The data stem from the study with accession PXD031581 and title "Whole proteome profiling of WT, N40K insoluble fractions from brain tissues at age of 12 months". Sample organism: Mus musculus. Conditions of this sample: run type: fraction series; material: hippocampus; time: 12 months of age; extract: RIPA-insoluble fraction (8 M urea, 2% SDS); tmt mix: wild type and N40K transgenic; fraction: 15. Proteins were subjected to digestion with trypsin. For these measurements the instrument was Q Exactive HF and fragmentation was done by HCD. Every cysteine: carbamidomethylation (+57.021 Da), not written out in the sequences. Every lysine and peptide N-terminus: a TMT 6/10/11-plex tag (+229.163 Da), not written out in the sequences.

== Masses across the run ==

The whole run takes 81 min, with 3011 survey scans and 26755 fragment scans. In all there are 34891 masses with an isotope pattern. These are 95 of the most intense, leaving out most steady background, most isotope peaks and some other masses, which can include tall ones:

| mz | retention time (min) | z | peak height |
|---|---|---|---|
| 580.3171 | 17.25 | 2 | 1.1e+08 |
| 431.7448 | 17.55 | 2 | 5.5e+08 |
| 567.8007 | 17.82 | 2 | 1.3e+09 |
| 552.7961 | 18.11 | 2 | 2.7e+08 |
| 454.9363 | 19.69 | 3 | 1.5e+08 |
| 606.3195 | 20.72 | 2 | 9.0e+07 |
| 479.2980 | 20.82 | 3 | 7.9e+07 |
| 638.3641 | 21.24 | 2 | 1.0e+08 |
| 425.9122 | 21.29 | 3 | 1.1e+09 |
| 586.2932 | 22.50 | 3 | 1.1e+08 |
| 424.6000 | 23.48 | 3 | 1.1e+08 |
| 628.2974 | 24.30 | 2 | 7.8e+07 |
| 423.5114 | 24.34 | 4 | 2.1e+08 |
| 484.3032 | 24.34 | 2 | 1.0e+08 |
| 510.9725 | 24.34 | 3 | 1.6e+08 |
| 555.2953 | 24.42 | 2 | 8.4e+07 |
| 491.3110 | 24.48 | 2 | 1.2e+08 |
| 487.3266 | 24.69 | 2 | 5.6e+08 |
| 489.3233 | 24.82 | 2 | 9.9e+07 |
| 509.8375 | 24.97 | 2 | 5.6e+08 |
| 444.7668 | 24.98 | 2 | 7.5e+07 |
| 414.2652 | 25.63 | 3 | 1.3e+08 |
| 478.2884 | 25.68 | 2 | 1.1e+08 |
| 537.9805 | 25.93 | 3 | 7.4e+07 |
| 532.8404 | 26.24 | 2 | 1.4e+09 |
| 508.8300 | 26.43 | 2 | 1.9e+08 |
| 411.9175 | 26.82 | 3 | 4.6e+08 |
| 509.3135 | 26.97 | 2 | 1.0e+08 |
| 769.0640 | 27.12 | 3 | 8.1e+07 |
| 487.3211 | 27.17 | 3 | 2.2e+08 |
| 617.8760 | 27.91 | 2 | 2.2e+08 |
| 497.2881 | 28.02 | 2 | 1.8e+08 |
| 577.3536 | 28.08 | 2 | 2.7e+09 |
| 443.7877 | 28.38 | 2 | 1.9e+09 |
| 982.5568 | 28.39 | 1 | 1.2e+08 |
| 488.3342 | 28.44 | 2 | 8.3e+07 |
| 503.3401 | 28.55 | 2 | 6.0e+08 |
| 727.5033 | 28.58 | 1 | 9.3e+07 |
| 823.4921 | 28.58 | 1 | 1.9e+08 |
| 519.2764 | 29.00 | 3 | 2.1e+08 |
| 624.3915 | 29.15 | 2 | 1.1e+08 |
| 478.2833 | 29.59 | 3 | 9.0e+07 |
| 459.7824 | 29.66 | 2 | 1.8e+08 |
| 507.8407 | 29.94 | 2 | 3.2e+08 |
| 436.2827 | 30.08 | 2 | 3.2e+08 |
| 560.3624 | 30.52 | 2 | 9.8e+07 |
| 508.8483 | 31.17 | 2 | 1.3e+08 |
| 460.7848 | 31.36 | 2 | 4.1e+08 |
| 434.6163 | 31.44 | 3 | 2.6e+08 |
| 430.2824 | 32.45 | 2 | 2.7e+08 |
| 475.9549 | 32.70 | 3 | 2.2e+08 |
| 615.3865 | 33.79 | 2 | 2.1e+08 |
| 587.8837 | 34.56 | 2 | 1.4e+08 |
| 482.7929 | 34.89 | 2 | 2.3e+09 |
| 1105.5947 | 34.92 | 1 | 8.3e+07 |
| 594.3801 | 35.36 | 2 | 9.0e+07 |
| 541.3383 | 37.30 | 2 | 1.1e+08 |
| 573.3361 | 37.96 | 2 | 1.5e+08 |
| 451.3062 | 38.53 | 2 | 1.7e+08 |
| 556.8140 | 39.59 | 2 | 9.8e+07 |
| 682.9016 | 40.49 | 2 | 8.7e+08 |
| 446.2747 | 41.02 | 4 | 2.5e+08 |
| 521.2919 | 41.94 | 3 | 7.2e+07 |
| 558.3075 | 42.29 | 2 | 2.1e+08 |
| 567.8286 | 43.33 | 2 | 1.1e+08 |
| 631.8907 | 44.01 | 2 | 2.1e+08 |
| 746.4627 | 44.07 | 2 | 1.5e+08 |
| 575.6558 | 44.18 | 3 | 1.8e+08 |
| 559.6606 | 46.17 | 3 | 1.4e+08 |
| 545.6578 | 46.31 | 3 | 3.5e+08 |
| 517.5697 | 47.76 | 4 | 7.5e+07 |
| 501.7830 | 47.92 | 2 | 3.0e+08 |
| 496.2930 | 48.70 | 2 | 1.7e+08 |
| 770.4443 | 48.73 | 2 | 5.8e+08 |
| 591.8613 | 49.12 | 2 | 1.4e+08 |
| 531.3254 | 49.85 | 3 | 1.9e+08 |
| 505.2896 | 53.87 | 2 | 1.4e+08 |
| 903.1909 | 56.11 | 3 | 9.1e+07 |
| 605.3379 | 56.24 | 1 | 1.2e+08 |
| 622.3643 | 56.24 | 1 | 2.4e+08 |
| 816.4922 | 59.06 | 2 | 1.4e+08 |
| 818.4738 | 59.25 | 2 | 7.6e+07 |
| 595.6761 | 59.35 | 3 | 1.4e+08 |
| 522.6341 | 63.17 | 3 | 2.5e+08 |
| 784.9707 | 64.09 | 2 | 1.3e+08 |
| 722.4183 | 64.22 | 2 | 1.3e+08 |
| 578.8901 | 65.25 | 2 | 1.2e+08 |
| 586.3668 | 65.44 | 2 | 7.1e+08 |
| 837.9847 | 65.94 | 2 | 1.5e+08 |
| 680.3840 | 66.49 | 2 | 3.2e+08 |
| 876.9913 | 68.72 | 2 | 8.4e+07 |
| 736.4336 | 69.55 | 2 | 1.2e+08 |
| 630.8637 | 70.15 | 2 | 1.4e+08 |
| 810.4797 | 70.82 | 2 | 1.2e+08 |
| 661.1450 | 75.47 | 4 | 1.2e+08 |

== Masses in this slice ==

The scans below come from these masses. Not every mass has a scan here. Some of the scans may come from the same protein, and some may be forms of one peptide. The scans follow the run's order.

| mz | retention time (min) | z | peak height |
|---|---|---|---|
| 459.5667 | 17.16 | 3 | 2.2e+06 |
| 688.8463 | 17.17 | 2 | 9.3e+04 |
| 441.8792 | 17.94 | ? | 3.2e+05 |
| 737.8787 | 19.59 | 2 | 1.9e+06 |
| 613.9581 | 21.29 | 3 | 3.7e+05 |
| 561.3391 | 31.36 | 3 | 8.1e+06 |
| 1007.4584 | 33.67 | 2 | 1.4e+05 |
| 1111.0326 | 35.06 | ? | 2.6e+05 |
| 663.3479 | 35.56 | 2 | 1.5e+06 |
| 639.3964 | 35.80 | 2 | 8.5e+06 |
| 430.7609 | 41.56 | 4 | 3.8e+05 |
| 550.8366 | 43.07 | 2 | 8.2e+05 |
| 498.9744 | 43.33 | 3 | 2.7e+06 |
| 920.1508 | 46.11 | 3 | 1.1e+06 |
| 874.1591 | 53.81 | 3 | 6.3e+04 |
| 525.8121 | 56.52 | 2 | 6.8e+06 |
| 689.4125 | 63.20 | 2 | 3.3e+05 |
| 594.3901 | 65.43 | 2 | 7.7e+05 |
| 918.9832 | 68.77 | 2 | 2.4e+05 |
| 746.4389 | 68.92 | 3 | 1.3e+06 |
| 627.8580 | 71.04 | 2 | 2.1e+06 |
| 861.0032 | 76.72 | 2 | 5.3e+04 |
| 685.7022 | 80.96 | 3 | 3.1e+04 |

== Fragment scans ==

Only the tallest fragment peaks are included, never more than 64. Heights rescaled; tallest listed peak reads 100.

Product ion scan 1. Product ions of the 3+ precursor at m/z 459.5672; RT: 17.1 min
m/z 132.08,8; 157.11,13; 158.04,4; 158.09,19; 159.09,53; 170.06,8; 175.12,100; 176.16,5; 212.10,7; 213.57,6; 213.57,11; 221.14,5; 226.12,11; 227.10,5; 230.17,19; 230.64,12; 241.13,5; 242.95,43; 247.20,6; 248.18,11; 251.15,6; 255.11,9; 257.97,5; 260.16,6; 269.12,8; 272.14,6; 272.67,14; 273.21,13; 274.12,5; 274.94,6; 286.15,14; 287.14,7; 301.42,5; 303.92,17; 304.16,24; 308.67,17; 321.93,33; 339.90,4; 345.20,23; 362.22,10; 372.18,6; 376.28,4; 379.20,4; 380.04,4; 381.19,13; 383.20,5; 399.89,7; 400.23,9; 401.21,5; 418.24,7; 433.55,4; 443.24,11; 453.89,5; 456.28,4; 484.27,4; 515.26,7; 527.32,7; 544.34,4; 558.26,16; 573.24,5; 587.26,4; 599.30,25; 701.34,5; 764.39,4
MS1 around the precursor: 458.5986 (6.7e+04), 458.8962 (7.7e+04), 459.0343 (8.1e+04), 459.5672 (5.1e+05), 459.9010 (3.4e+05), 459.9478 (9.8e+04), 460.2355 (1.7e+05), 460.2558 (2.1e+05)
Proposed peptides:
- DRDWDRER | confident, 99%
Source protein: Erythrocyte membrane protein band 4.1 like 1 (Epb41l1, E9PV14)
Ion assignments: [(157.11, "y1-H2O+"), (158.09, "y1-NH3+"), (159.09, "immonium W"), (175.12, "y1+"), (230.17, "tag ion"), (230.64, "y3++"), (251.15, "b2++"), (272.14, "int RD"), (286.15, "y2-H2O+"), (287.14, "y2-NH3+"), (304.16, "y2+"), (308.67, "b3++"), (345.20, "b1+"), (372.18, "y5-H2O++"), (381.19, "y5++"), (443.24, "y3-NH3+"), (453.89, "p-NH3+++"), (484.27, "b2-NH3+"), (558.26, "y4-NH3+"), (573.24, "int RDWD"), (587.26, "int WDRE"), (599.30, "b3-NH3+")]

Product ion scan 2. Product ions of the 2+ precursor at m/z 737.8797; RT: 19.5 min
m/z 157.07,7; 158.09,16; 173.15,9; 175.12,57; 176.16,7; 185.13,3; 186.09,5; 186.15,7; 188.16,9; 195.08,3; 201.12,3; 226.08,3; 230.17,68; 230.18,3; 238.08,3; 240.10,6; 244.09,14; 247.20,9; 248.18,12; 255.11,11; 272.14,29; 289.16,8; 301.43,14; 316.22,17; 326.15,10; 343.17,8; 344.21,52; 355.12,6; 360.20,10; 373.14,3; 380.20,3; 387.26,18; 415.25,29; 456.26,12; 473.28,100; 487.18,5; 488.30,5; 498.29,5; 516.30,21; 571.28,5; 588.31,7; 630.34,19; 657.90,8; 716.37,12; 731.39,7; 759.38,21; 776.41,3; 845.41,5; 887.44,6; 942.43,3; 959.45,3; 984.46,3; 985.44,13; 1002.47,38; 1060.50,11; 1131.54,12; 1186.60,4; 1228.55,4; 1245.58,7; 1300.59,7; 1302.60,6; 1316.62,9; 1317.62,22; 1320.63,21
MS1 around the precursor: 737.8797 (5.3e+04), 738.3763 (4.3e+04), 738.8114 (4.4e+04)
Proposed peptides:
- NATNEQDLANR | confident, 99%
Source protein: Catenin alpha-2 (Ctnna2, Q61301)
Ion assignments: [(158.09, "y1-NH3+"), (175.12, "y1+"), (185.13, "int LA"), (186.09, "int AN"), (226.08, "int NE-H2O"), (230.17, "tag ion"), (244.09, "int NE"), (272.14, "y2-NH3+"), (289.16, "y2+"), (316.22, "a1+"), (343.17, "y3-NH3+"), (344.21, "b1+"), (355.12, "int EQD-H2O"), (360.20, "y3+"), (373.14, "int EQD"), (387.26, "a2+"), (415.25, "b2+"), (456.26, "y4-NH3+"), (473.28, "y4+"), (487.18, "int NEQD"), (488.30, "a3+"), (498.29, "b3-H2O+"), (516.30, "b3+"), (571.28, "y5-NH3+"), (588.31, "y5+"), (630.34, "b4+"), (716.37, "y6+"), (731.39, "a5+"), (759.38, "b5+"), (845.41, "y7+"), (887.44, "b6+"), (942.43, "y8-NH3+"), (959.45, "y8+"), (984.46, "b7-H2O+"), (985.44, "b7-NH3+"), (1002.47, "b7+"), (1060.50, "y9+"), (1131.54, "y10+"), (1186.60, "b9+")]

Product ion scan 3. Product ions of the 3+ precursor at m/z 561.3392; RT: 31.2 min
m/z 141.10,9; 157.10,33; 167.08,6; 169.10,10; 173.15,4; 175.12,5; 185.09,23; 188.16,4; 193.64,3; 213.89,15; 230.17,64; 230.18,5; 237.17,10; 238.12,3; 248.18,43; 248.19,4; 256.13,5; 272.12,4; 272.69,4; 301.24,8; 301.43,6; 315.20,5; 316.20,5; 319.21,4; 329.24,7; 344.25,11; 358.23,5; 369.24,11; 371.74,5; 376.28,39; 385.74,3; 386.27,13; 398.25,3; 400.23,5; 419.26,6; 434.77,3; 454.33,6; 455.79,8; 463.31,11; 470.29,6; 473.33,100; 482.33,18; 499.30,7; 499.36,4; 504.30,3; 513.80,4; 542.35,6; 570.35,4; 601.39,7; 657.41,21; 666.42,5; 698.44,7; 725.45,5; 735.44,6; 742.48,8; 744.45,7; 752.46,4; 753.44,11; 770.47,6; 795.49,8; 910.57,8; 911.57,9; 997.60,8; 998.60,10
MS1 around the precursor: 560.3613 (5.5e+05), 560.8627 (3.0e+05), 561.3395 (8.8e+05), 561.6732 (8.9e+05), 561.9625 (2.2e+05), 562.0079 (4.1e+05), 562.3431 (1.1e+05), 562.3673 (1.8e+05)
Proposed peptides:
- RLPSSPASPSPK | confident, 99%
Source protein: Erythrocyte membrane protein band 4.1 like 1 (Epb41l1, E9PV14)
Ion assignments: [(193.64, "b1++"), (230.17, "tag ion"), (237.17, "y2++"), (238.12, "int SPA-H2O"), (256.13, "int SPA"), (272.12, "int PSS"), (376.28, "y1+"), (385.74, "b5++"), (386.27, "b1+"), (473.33, "y2+"), (482.33, "b2-NH3+"), (499.36, "b2+"), (504.30, "b8-H2O++"), (542.35, "y3-H2O+"), (657.41, "y4+"), (666.42, "b4-NH3+"), (742.48, "a5+"), (744.45, "y5+"), (752.46, "b5-H2O+"), (753.44, "b5-NH3+"), (770.47, "b5+")]

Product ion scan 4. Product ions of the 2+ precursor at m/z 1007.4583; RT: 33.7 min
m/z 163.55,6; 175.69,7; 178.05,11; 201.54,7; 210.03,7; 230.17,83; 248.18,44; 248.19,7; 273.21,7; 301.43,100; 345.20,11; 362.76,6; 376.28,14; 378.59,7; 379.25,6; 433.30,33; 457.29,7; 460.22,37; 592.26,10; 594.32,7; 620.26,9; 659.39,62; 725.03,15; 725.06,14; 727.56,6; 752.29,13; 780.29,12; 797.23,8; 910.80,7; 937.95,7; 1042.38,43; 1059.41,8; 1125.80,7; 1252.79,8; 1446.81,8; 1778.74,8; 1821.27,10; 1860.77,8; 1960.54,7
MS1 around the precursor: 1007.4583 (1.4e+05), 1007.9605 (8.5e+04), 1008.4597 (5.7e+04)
Proposed peptides:
- DDCCFDANQPEGK | confident, 99%
Source protein: Disintegrin and metalloproteinase domain-containing protein 10 (Adam10, O35598)
Ion assignments: [(230.17, "tag ion"), (345.20, "b1+"), (376.28, "y1+"), (433.30, "y2+"), (460.22, "b2+"), (592.26, "a3+"), (620.26, "b3+"), (659.39, "y4+"), (752.29, "a4+"), (780.29, "b4+"), (1042.38, "b6+")]

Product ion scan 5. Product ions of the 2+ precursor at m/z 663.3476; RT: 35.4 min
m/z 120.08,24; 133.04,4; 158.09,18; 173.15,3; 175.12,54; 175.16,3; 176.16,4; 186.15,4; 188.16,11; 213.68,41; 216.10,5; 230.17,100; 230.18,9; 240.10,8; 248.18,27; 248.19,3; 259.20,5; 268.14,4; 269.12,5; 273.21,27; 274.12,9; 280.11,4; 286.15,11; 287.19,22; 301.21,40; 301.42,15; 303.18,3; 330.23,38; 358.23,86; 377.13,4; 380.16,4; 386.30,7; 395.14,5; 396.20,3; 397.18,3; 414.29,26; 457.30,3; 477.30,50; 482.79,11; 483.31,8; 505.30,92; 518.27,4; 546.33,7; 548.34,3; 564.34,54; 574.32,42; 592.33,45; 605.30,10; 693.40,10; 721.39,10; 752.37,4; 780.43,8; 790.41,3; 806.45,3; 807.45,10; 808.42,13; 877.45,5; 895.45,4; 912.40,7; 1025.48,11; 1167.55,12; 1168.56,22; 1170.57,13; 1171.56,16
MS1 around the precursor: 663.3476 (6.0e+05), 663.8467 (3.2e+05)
Proposed peptides:
- ALCFSSQQR | confident, 99%
Source protein: Islet cell autoantigen 1 (Ica1, P97411)
Ion assignments: [(120.08, "immonium F"), (133.04, "immonium C(cam)"), (158.09, "y1-NH3+"), (175.12, "y1+"), (230.17, "tag ion"), (273.21, "a1+"), (286.15, "y2-NH3+"), (301.21, "b1+"), (303.18, "y2+"), (377.13, "int CFS-H2O"), (386.30, "a2+"), (395.14, "int CFS"), (414.29, "b2+"), (518.27, "y4+"), (546.33, "a3+"), (574.32, "b3+"), (605.30, "y5+"), (693.40, "a4+"), (721.39, "b4+"), (752.37, "y6+"), (780.43, "a5+"), (790.41, "b5-H2O+"), (808.42, "b5+"), (877.45, "b6-H2O+"), (895.45, "b6+"), (912.40, "y7+"), (1025.48, "y8+")]

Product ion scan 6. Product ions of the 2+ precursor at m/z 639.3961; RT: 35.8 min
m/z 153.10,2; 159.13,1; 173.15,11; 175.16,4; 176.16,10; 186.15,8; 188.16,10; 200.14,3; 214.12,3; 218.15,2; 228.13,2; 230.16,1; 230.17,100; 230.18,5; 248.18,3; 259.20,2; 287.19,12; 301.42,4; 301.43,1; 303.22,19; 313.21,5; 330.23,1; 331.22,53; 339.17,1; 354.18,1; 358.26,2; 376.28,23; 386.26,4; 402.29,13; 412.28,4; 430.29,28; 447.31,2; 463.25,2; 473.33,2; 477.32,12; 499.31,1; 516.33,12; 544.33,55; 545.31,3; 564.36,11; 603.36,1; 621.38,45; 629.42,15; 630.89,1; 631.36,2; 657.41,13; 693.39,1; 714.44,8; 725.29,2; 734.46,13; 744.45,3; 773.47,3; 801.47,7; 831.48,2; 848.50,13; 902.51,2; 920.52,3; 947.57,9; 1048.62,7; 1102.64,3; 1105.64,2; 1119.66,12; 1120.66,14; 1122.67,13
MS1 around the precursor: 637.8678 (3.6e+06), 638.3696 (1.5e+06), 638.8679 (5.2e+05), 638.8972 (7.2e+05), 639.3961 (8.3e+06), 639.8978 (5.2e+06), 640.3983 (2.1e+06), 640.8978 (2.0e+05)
Proposed peptides:
- TVNIGSTK | confident, 99%
Source protein: Semaphorin-7A (Sema7a, Q9QUR8)
Ion assignments: [(200.14, "int NI-CO"), (214.12, "int VN"), (228.13, "int NI"), (230.17, "tag ion"), (303.22, "a1+"), (331.22, "b1+"), (358.26, "y1-H2O+"), (376.28, "y1+"), (402.29, "a2+"), (412.28, "b2-H2O+"), (430.29, "b2+"), (477.32, "y2+"), (516.33, "a3+"), (544.33, "b3+"), (564.36, "y3+"), (603.36, "y4-H2O+"), (621.38, "y4+"), (629.42, "a4+"), (630.89, "p-NH3++"), (657.41, "b4+"), (714.44, "b5+"), (734.46, "y5+"), (773.47, "a6+"), (801.47, "b6+"), (831.48, "y6-NH3+"), (848.50, "y6+"), (902.51, "b7+"), (947.57, "y7+")]

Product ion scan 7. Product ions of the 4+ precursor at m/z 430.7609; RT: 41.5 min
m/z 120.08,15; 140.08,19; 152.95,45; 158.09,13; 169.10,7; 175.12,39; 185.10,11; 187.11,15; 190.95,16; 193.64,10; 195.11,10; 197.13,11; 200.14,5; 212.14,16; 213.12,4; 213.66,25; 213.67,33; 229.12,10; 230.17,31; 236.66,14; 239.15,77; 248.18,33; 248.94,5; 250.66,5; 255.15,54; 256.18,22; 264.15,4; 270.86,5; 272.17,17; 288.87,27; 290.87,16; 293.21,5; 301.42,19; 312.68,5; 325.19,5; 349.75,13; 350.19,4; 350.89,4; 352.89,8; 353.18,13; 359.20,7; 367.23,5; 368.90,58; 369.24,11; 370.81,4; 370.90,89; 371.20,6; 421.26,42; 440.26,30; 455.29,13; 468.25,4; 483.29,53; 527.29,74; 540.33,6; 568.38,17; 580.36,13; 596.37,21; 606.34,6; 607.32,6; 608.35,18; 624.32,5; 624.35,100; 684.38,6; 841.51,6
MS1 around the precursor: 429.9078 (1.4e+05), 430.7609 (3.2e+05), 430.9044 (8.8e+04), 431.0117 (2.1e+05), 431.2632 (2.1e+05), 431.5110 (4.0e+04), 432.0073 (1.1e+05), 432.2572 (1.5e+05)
Proposed peptides:
- RNILDVRPPASPR | confident, 99%
Source protein: Coronin-6 (Coro6, Q920M5)
Ion assignments: [(158.09, "y1-NH3+"), (175.12, "y1+"), (193.64, "b1++"), (230.17, "tag ion"), (250.66, "b2++"), (255.15, "y2-NH3+"), (264.15, "y5++"), (272.17, "y2+"), (312.68, "y6++"), (353.18, "int PPAS"), (359.20, "y3+"), (371.20, "int DVR"), (421.26, "b5++"), (440.26, "y8++"), (483.29, "b2-NH3+"), (527.29, "y5+"), (540.33, "b7-NH3++"), (596.37, "b3-NH3+"), (606.34, "y6-H2O+"), (607.32, "y6-NH3+"), (624.35, "y6+"), (841.51, "b5+")]

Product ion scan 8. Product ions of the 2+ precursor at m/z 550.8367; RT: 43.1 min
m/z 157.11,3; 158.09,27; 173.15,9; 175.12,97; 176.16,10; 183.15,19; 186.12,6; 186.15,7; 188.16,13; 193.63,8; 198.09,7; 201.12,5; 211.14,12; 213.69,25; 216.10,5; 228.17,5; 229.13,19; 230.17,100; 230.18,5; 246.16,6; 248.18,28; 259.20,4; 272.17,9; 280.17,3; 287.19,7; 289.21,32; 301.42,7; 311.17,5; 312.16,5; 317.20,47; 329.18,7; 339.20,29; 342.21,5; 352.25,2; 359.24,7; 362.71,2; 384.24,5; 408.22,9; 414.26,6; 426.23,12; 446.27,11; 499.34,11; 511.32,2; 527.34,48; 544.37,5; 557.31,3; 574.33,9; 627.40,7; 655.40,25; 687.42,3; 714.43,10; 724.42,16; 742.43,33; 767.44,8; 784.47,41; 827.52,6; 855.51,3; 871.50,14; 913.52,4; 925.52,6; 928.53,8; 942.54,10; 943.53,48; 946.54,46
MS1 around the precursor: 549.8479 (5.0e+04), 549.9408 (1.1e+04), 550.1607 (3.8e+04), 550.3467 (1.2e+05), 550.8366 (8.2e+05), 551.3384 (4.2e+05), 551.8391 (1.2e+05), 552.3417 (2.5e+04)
Proposed peptides:
- SPLQSLAR | confident, 99%
Source protein: Tensin-1 (Tns1, E9Q0S6)
Ion assignments: [(157.11, "y1-H2O+"), (158.09, "y1-NH3+"), (175.12, "y1+"), (183.15, "int PL-CO"), (198.09, "int QS-H2O"), (201.12, "int SL"), (211.14, "int PL"), (216.10, "int QS"), (229.13, "y2-NH3+"), (230.17, "tag ion"), (246.16, "y2+"), (289.21, "a1+"), (311.17, "int LQS-H2O"), (317.20, "b1+"), (329.18, "int LQS"), (339.20, "int PLQ"), (342.21, "y3-NH3+"), (359.24, "y3+"), (414.26, "b2+"), (426.23, "int PLQS"), (446.27, "y4+"), (499.34, "a3+"), (527.34, "b3+"), (557.31, "y5-NH3+"), (574.33, "y5+"), (627.40, "a4+"), (655.40, "b4+"), (687.42, "y6+"), (714.43, "a5+"), (724.42, "b5-H2O+"), (742.43, "b5+"), (767.44, "y7-NH3+"), (784.47, "y7+"), (827.52, "a6+"), (855.51, "b6+")]

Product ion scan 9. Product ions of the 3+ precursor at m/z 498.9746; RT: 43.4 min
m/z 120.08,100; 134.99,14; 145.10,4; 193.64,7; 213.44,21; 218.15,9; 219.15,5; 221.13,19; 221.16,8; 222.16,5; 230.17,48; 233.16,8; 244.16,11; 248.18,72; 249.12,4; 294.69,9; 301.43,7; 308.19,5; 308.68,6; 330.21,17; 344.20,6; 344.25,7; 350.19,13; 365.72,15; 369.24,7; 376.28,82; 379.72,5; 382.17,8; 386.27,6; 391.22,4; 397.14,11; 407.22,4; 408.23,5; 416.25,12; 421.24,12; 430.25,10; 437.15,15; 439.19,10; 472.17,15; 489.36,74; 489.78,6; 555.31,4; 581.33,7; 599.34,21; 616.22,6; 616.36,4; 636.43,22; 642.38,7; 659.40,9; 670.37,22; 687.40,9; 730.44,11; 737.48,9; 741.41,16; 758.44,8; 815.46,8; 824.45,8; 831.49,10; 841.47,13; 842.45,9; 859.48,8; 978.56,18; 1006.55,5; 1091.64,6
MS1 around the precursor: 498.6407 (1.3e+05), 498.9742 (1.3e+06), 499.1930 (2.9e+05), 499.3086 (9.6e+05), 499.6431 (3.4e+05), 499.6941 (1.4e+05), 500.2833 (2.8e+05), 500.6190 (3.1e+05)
Proposed peptides:
- RETAATFLK | confident, 99%
Source protein: Nuclear protein localization protein 4 homolog (Nploc4, P60670)
Ion assignments: [(120.08, "immonium F"), (193.64, "b1++"), (221.13, "int TF-CO"), (230.17, "tag ion"), (249.12, "int TF"), (308.68, "b3++"), (344.20, "b4++"), (369.24, "y4++"), (376.28, "y1+"), (379.72, "b5++"), (386.27, "b1+"), (421.24, "b6-H2O++"), (430.25, "b6++"), (489.36, "y2+"), (599.34, "b3-NH3+"), (616.36, "b3+"), (636.43, "y3+"), (659.40, "a4+"), (670.37, "b4-NH3+"), (687.40, "b4+"), (730.44, "a5+"), (737.48, "y4+"), (741.41, "b5-NH3+"), (758.44, "b5+"), (831.49, "a6+"), (841.47, "b6-H2O+"), (842.45, "b6-NH3+"), (859.48, "b6+"), (978.56, "a7+"), (1006.55, "b7+")]

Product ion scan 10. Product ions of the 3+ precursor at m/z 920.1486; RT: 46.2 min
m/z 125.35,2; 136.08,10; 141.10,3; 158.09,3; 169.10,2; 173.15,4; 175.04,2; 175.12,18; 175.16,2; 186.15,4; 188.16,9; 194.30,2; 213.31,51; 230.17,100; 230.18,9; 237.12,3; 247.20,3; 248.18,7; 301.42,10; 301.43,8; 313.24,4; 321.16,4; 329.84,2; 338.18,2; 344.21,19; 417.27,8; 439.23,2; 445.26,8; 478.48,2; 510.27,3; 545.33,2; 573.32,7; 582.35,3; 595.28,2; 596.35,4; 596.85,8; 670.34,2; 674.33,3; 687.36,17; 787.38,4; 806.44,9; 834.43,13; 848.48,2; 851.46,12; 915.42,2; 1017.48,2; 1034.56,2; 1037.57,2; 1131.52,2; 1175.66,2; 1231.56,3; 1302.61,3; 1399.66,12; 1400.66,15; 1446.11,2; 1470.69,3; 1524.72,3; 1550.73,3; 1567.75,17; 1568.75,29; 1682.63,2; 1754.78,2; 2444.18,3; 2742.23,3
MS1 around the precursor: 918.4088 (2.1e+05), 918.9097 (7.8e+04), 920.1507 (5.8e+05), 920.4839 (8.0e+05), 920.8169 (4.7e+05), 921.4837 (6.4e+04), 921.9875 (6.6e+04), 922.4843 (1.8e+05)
Proposed peptides:
- NTQNFKPAPATNTQNYATYR | confident, 99%
Source protein: Glutamate receptor (Gria3, A2VDF5)
Ion assignments: [(136.08, "immonium Y"), (158.09, "y1-NH3+"), (175.12, "y1+"), (230.17, "tag ion"), (321.16, "y2-NH3+"), (338.18, "y2+"), (344.21, "b1+"), (417.27, "a2+"), (439.23, "y3+"), (445.26, "b2+"), (510.27, "y4+"), (545.33, "a3+"), (573.32, "b3+"), (596.35, "b6++"), (670.34, "b4-NH3+"), (687.36, "b4+"), (787.38, "y6+"), (806.44, "a5+"), (834.43, "b5+"), (915.42, "y7+"), (1231.56, "y10+"), (1302.61, "y11+"), (1399.66, "y12+"), (1400.66, "y12+ iso1"), (1470.69, "y13+"), (1550.73, "y14-NH3+"), (1567.75, "y14+"), (1568.75, "y14+ iso1")]

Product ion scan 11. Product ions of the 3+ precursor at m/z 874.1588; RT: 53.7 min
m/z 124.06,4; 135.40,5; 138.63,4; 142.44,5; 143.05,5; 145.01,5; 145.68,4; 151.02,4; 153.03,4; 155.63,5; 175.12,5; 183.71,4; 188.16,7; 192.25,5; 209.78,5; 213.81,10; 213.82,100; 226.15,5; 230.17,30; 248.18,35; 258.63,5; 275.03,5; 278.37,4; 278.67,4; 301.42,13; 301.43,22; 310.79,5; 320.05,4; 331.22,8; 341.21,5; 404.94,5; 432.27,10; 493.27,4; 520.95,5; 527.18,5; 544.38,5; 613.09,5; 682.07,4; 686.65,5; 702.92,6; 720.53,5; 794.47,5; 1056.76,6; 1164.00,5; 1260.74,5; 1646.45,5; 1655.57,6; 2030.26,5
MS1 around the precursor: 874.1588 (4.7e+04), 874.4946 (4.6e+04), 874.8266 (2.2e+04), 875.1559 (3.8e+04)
Proposed peptides: unknown

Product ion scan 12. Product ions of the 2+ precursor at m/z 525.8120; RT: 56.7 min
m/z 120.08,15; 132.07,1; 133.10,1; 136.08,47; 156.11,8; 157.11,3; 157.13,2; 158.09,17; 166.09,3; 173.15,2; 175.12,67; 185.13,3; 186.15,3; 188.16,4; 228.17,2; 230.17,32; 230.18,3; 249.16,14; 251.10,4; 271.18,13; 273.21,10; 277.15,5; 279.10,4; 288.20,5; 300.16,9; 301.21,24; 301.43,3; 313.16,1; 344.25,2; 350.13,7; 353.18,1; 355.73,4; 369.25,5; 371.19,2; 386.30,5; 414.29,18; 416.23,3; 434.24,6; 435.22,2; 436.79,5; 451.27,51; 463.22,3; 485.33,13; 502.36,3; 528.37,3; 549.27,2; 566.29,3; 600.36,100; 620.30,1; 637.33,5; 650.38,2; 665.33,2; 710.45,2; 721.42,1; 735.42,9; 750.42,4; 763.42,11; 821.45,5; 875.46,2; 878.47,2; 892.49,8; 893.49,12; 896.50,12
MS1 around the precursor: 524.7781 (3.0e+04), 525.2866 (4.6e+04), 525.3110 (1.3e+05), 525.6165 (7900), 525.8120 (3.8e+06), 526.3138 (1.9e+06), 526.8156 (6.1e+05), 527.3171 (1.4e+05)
Proposed peptides:
- ALADYIR | possible, 60%
- AIADYLR | unlikely, 35%
Source protein: Endoplasmic reticulum resident protein 44 (Erp44, Q9D1Q6) (or a close relative)
Ion assignments, assuming the first: [(136.08, "immonium Y"), (157.11, "y1-H2O+"), (157.13, "int LA-CO"), (158.09, "y1-NH3+"), (175.12, "y1+"), (185.13, "int LA"), (230.17, "tag ion"), (249.16, "int YI-CO"), (251.10, "int DY-CO"), (271.18, "y2-NH3+"), (273.21, "a1+"), (277.15, "int YI"), (279.10, "int DY"), (288.20, "y2+"), (300.16, "int LAD"), (301.21, "b1+"), (350.13, "int ADY"), (386.30, "a2+"), (414.29, "b2+"), (434.24, "y3-NH3+"), (451.27, "y3+"), (463.22, "int LADY"), (485.33, "b3+"), (549.27, "y4-NH3+"), (566.29, "y4+"), (600.36, "b4+"), (620.30, "y5-NH3+"), (637.33, "y5+"), (735.42, "a5+"), (750.42, "y6+"), (763.42, "b5+")]

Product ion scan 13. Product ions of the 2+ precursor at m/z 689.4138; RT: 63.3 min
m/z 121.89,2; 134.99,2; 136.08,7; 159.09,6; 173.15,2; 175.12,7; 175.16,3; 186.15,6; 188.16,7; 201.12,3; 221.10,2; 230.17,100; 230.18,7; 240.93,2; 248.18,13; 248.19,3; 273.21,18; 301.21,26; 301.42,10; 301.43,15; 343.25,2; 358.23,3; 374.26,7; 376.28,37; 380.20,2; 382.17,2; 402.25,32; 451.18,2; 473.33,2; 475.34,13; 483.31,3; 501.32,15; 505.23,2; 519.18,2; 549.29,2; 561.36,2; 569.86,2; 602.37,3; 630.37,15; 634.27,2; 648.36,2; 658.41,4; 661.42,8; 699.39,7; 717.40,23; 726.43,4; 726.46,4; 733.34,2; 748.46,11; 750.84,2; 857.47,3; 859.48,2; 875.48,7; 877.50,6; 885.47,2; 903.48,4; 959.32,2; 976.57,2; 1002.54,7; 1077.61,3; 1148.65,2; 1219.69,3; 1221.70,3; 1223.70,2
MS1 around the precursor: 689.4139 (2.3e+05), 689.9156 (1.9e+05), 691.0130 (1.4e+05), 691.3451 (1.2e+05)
Proposed peptides:
- ATVESWVK | confident, 99%
Source protein: Phosphatidate phosphatase LPIN2 (Lpin2, Q99PI5)
Ion assignments: [(159.09, "immonium W"), (201.12, "int TV"), (230.17, "tag ion"), (273.21, "a1+"), (301.21, "b1+"), (374.26, "a2+"), (376.28, "y1+"), (402.25, "b2+"), (473.33, "a3+"), (475.34, "y2+"), (483.31, "b3-H2O+"), (501.32, "b3+"), (602.37, "a4+"), (630.37, "b4+"), (661.42, "y3+"), (699.39, "b5-H2O+"), (717.40, "b5+"), (748.46, "y4+"), (859.48, "y5-H2O+"), (875.48, "a6+"), (877.50, "y5+"), (885.47, "b6-H2O+"), (903.48, "b6+"), (976.57, "y6+"), (1002.54, "b7+"), (1077.61, "y7+")]

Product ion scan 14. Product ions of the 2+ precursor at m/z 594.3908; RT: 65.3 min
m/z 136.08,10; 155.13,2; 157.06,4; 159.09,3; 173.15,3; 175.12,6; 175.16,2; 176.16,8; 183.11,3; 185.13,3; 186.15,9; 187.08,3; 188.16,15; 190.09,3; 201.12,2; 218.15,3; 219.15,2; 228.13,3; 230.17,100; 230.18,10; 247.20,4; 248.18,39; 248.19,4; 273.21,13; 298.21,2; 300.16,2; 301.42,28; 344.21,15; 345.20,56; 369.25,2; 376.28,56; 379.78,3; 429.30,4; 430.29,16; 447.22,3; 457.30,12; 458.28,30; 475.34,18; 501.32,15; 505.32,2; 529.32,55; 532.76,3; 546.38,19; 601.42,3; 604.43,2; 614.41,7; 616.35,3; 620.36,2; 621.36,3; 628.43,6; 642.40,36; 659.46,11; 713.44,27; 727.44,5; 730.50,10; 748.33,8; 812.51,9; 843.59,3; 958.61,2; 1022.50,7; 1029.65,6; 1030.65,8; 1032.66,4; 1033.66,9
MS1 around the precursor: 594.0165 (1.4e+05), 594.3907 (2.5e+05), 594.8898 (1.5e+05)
Proposed peptides:
- DLALAVK | confident, 99%
Source protein: Tetratricopeptide repeat protein 38 (Ttc38, A3KMP2)
Ion assignments: [(185.13, "int LA"), (230.17, "tag ion"), (298.21, "int LAL"), (345.20, "b1+"), (369.25, "int LALA"), (376.28, "y1+"), (430.29, "a2+"), (458.28, "b2+"), (475.34, "y2+"), (501.32, "a3+"), (529.32, "b3+"), (546.38, "y3+"), (614.41, "a4+"), (642.40, "b4+"), (659.46, "y4+"), (713.44, "b5+"), (730.50, "y5+"), (812.51, "b6+"), (843.59, "y6+")]

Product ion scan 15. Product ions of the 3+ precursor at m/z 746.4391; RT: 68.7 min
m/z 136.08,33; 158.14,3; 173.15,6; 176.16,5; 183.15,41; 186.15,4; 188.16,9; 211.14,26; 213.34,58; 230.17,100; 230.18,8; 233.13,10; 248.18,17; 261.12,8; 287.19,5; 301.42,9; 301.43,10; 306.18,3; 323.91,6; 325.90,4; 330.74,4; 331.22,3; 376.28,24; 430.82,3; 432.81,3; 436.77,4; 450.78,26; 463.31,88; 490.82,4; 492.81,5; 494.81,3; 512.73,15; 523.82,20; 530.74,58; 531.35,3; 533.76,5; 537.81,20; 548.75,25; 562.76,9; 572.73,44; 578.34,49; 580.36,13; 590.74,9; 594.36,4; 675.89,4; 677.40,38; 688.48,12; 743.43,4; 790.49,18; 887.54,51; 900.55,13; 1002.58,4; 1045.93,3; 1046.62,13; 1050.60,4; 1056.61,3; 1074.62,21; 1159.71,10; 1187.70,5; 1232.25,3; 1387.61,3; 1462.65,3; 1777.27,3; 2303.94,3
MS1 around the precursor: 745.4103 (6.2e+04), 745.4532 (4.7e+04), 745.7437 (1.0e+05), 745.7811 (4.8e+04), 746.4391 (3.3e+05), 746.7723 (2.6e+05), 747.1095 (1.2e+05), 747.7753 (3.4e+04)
Proposed peptides:
- TKPDSSIYPLVDSK | confident, 99%
Source protein: Serine/arginine repetitive matrix protein 2 (Srrm2, Q8BTI8)
Ion assignments: [(136.08, "immonium Y"), (183.15, "int PL-CO"), (211.14, "int PL"), (230.17, "tag ion"), (233.13, "int YP-CO"), (261.12, "int YP"), (331.22, "b1+"), (376.28, "y1+"), (450.78, "b4++"), (463.31, "y2+"), (537.81, "b6++"), (578.34, "y3+"), (594.36, "b7++"), (675.89, "b8++"), (677.40, "y4+"), (688.48, "b2+"), (790.49, "y5+"), (887.54, "y6+"), (900.55, "b4+"), (1046.62, "a6+"), (1050.60, "y7+"), (1056.61, "b6-H2O+"), (1074.62, "b6+"), (1159.71, "a7+"), (1187.70, "b7+")]

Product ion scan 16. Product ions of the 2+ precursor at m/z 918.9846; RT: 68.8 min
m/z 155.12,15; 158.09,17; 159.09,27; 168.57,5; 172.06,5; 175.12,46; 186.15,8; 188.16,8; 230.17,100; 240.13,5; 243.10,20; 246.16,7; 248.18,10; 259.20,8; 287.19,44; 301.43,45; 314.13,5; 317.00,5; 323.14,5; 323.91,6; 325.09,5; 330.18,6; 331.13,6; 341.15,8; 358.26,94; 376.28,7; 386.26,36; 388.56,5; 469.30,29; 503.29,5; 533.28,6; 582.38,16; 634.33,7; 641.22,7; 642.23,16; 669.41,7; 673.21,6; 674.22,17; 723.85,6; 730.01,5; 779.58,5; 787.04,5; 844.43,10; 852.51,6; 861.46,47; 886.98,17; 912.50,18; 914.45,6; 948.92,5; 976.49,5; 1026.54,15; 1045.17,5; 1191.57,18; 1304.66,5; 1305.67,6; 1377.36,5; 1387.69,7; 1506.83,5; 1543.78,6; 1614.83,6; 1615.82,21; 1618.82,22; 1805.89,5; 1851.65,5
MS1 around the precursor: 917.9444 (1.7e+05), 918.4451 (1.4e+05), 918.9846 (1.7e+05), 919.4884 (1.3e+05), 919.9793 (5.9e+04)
Proposed peptides:
- GVM[+15.9949]LSQDNITWTAR | probable, 90%
Source protein: Long-chain-fatty-acid--CoA ligase ACSBG1 (Acsbg1, Q99PU5)
Ion assignments: [(158.09, "y1-NH3+"), (159.09, "immonium W"), (175.12, "y1+"), (230.17, "tag ion"), (246.16, "y2+"), (259.20, "a1+"), (287.19, "b1+"), (330.18, "y3-NH3+"), (331.13, "int SQD"), (358.26, "a2+"), (386.26, "b2+"), (469.30, "b3-CH4SO+"), (533.28, "y4+"), (582.38, "b4-CH4SO+"), (634.33, "y5+"), (669.41, "b5-CH4SO+"), (886.98, "p-CH4SO++"), (912.50, "b7-CH4SO+"), (976.49, "b7+"), (1026.54, "b8-CH4SO+"), (1191.57, "y10+"), (1304.66, "b10+"), (1305.67, "b10+ iso1"), (1387.69, "y12-CH4SO+")]

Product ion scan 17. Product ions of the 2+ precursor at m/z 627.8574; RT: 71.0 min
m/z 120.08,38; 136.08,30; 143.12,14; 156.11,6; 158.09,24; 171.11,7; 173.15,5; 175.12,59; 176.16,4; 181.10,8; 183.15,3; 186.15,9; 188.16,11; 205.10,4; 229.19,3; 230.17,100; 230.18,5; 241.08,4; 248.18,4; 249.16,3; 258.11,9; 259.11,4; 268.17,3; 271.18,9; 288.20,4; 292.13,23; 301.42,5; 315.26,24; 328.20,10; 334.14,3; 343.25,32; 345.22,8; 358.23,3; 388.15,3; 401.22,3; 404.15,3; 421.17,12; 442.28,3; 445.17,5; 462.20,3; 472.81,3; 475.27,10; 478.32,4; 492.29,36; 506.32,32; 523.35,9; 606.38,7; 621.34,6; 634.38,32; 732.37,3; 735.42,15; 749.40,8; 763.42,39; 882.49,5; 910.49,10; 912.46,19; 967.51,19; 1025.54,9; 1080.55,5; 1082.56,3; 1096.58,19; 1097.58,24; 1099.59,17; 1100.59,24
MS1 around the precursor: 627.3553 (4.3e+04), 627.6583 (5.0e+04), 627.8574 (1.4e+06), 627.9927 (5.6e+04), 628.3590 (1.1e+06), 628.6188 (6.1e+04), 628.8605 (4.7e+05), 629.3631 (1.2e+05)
Proposed peptides:
- LYQEFGIR | confident, 99%
Source protein: Mitochondrial carnitine/acylcarnitine carrier protein (Slc25a20, Q9Z2Z6)
Ion assignments: [(120.08, "immonium F"), (136.08, "immonium Y"), (143.12, "int GI-CO"), (158.09, "y1-NH3+"), (171.11, "int GI"), (175.12, "y1+"), (205.10, "int FG"), (230.17, "tag ion"), (258.11, "int QE"), (271.18, "y2-NH3+"), (288.20, "y2+"), (292.13, "int YQ"), (315.26, "a1+"), (328.20, "y3-NH3+"), (334.14, "int EFG"), (343.25, "b1+"), (345.22, "y3+"), (421.17, "int YQE"), (462.20, "int QEFG"), (475.27, "y4-NH3+"), (478.32, "a2+"), (492.29, "y4+"), (506.32, "b2+"), (606.38, "a3+"), (621.34, "y5+"), (634.38, "b3+"), (732.37, "y6-NH3+"), (735.42, "a4+"), (749.40, "y6+"), (763.42, "b4+"), (882.49, "a5+"), (910.49, "b5+"), (912.46, "y7+"), (967.51, "b6+")]

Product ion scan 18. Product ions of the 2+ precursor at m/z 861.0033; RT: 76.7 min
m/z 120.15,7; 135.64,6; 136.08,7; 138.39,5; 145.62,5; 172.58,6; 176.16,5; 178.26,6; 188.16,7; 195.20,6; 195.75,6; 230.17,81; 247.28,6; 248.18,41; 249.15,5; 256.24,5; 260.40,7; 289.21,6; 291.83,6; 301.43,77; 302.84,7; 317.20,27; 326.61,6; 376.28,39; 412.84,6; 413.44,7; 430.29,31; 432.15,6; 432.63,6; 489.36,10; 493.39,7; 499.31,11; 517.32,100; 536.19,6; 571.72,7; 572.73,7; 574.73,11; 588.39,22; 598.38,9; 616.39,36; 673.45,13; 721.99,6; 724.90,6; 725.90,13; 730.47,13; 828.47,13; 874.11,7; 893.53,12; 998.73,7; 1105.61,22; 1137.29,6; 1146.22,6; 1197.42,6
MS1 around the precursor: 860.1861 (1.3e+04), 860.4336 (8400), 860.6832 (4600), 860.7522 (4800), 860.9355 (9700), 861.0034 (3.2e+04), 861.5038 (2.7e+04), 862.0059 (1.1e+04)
Proposed peptides:
- SLSVPDYGPSLK | confident, 99%
Source protein: TBC1 domain family, member 14 (Tbc1d14, G3UVU5)
Ion assignments: [(136.08, "immonium Y"), (230.17, "tag ion"), (289.21, "a1+"), (317.20, "b1+"), (376.28, "y1+"), (430.29, "b2+"), (489.36, "y2+"), (499.31, "b3-H2O+"), (517.32, "b3+"), (588.39, "a4+"), (598.38, "b4-H2O+"), (616.39, "b4+"), (673.45, "y4+"), (730.47, "y5+"), (828.47, "b6+"), (893.53, "y6+"), (1105.61, "y8+")]

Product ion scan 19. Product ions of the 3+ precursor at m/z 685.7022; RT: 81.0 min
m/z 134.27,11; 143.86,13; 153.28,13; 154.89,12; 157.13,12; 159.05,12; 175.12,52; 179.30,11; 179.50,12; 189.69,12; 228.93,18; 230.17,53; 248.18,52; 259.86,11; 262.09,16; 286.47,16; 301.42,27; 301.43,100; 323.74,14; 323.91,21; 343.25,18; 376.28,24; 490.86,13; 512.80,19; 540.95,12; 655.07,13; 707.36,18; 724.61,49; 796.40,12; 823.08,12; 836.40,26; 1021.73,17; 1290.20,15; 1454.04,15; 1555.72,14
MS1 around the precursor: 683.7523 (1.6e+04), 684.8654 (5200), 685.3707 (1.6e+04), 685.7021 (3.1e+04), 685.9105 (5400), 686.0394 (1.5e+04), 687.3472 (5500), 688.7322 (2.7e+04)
Proposed peptides: no reliable match

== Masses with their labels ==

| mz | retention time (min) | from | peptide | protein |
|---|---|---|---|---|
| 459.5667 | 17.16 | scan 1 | DRDWDRER | Epb41l1 |
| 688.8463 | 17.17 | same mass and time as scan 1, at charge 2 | DRDWDRER | Epb41l1 |
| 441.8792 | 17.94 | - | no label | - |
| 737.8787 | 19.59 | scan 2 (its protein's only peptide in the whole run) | NATNEQDLANR | Ctnna2 (rests on one peptide) |
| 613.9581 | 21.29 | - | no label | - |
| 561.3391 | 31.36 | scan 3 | RLPSSPASPSPK | Epb41l1 |
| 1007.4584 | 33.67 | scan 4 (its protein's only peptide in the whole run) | DDCCFDANQPEGK | Adam10 (rests on one peptide) |
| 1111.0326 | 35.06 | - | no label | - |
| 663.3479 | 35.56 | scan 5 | ALCFSSQQR | Ica1 |
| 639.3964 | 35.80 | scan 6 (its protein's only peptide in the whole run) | TVNIGSTK | Sema7a (rests on one peptide) |
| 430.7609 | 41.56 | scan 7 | RNILDVRPPASPR | Coro6 |
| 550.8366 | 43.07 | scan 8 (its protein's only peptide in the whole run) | SPLQSLAR | Tns1 (rests on one peptide) |
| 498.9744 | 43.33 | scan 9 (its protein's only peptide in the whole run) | RETAATFLK | Nploc4 (rests on one peptide) |
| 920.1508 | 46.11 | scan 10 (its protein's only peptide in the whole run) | NTQNFKPAPATNTQNYATYR | Gria3 (rests on one peptide) |
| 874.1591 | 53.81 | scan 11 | no label | - |
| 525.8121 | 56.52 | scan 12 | ALADYIR (I or L uncertain) | Erp44 (or a close relative) |
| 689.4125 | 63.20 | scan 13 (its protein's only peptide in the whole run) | ATVESWVK | Lpin2 (rests on one peptide) |
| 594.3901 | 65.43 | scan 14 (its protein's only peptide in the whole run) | DLALAVK | Ttc38 (rests on one peptide) |
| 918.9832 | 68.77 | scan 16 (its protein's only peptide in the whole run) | GVM[+15.9949]LSQDNITWTAR | Acsbg1 (rests on one peptide) |
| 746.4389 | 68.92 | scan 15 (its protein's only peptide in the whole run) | TKPDSSIYPLVDSK | Srrm2 (rests on one peptide) |
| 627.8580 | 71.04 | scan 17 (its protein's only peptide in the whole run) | LYQEFGIR | Slc25a20 (rests on one peptide) |
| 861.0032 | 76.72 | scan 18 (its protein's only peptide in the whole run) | SLSVPDYGPSLK | Tbc1d14 (rests on one peptide) |
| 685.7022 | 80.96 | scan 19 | no label | - |

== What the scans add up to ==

- Scans 1 and 3: 2 peptides of Erythrocyte membrane protein band 4.1 like 1 (Epb41l1, E9PV14). These scans cover residues 528-547 of its 1556 residues.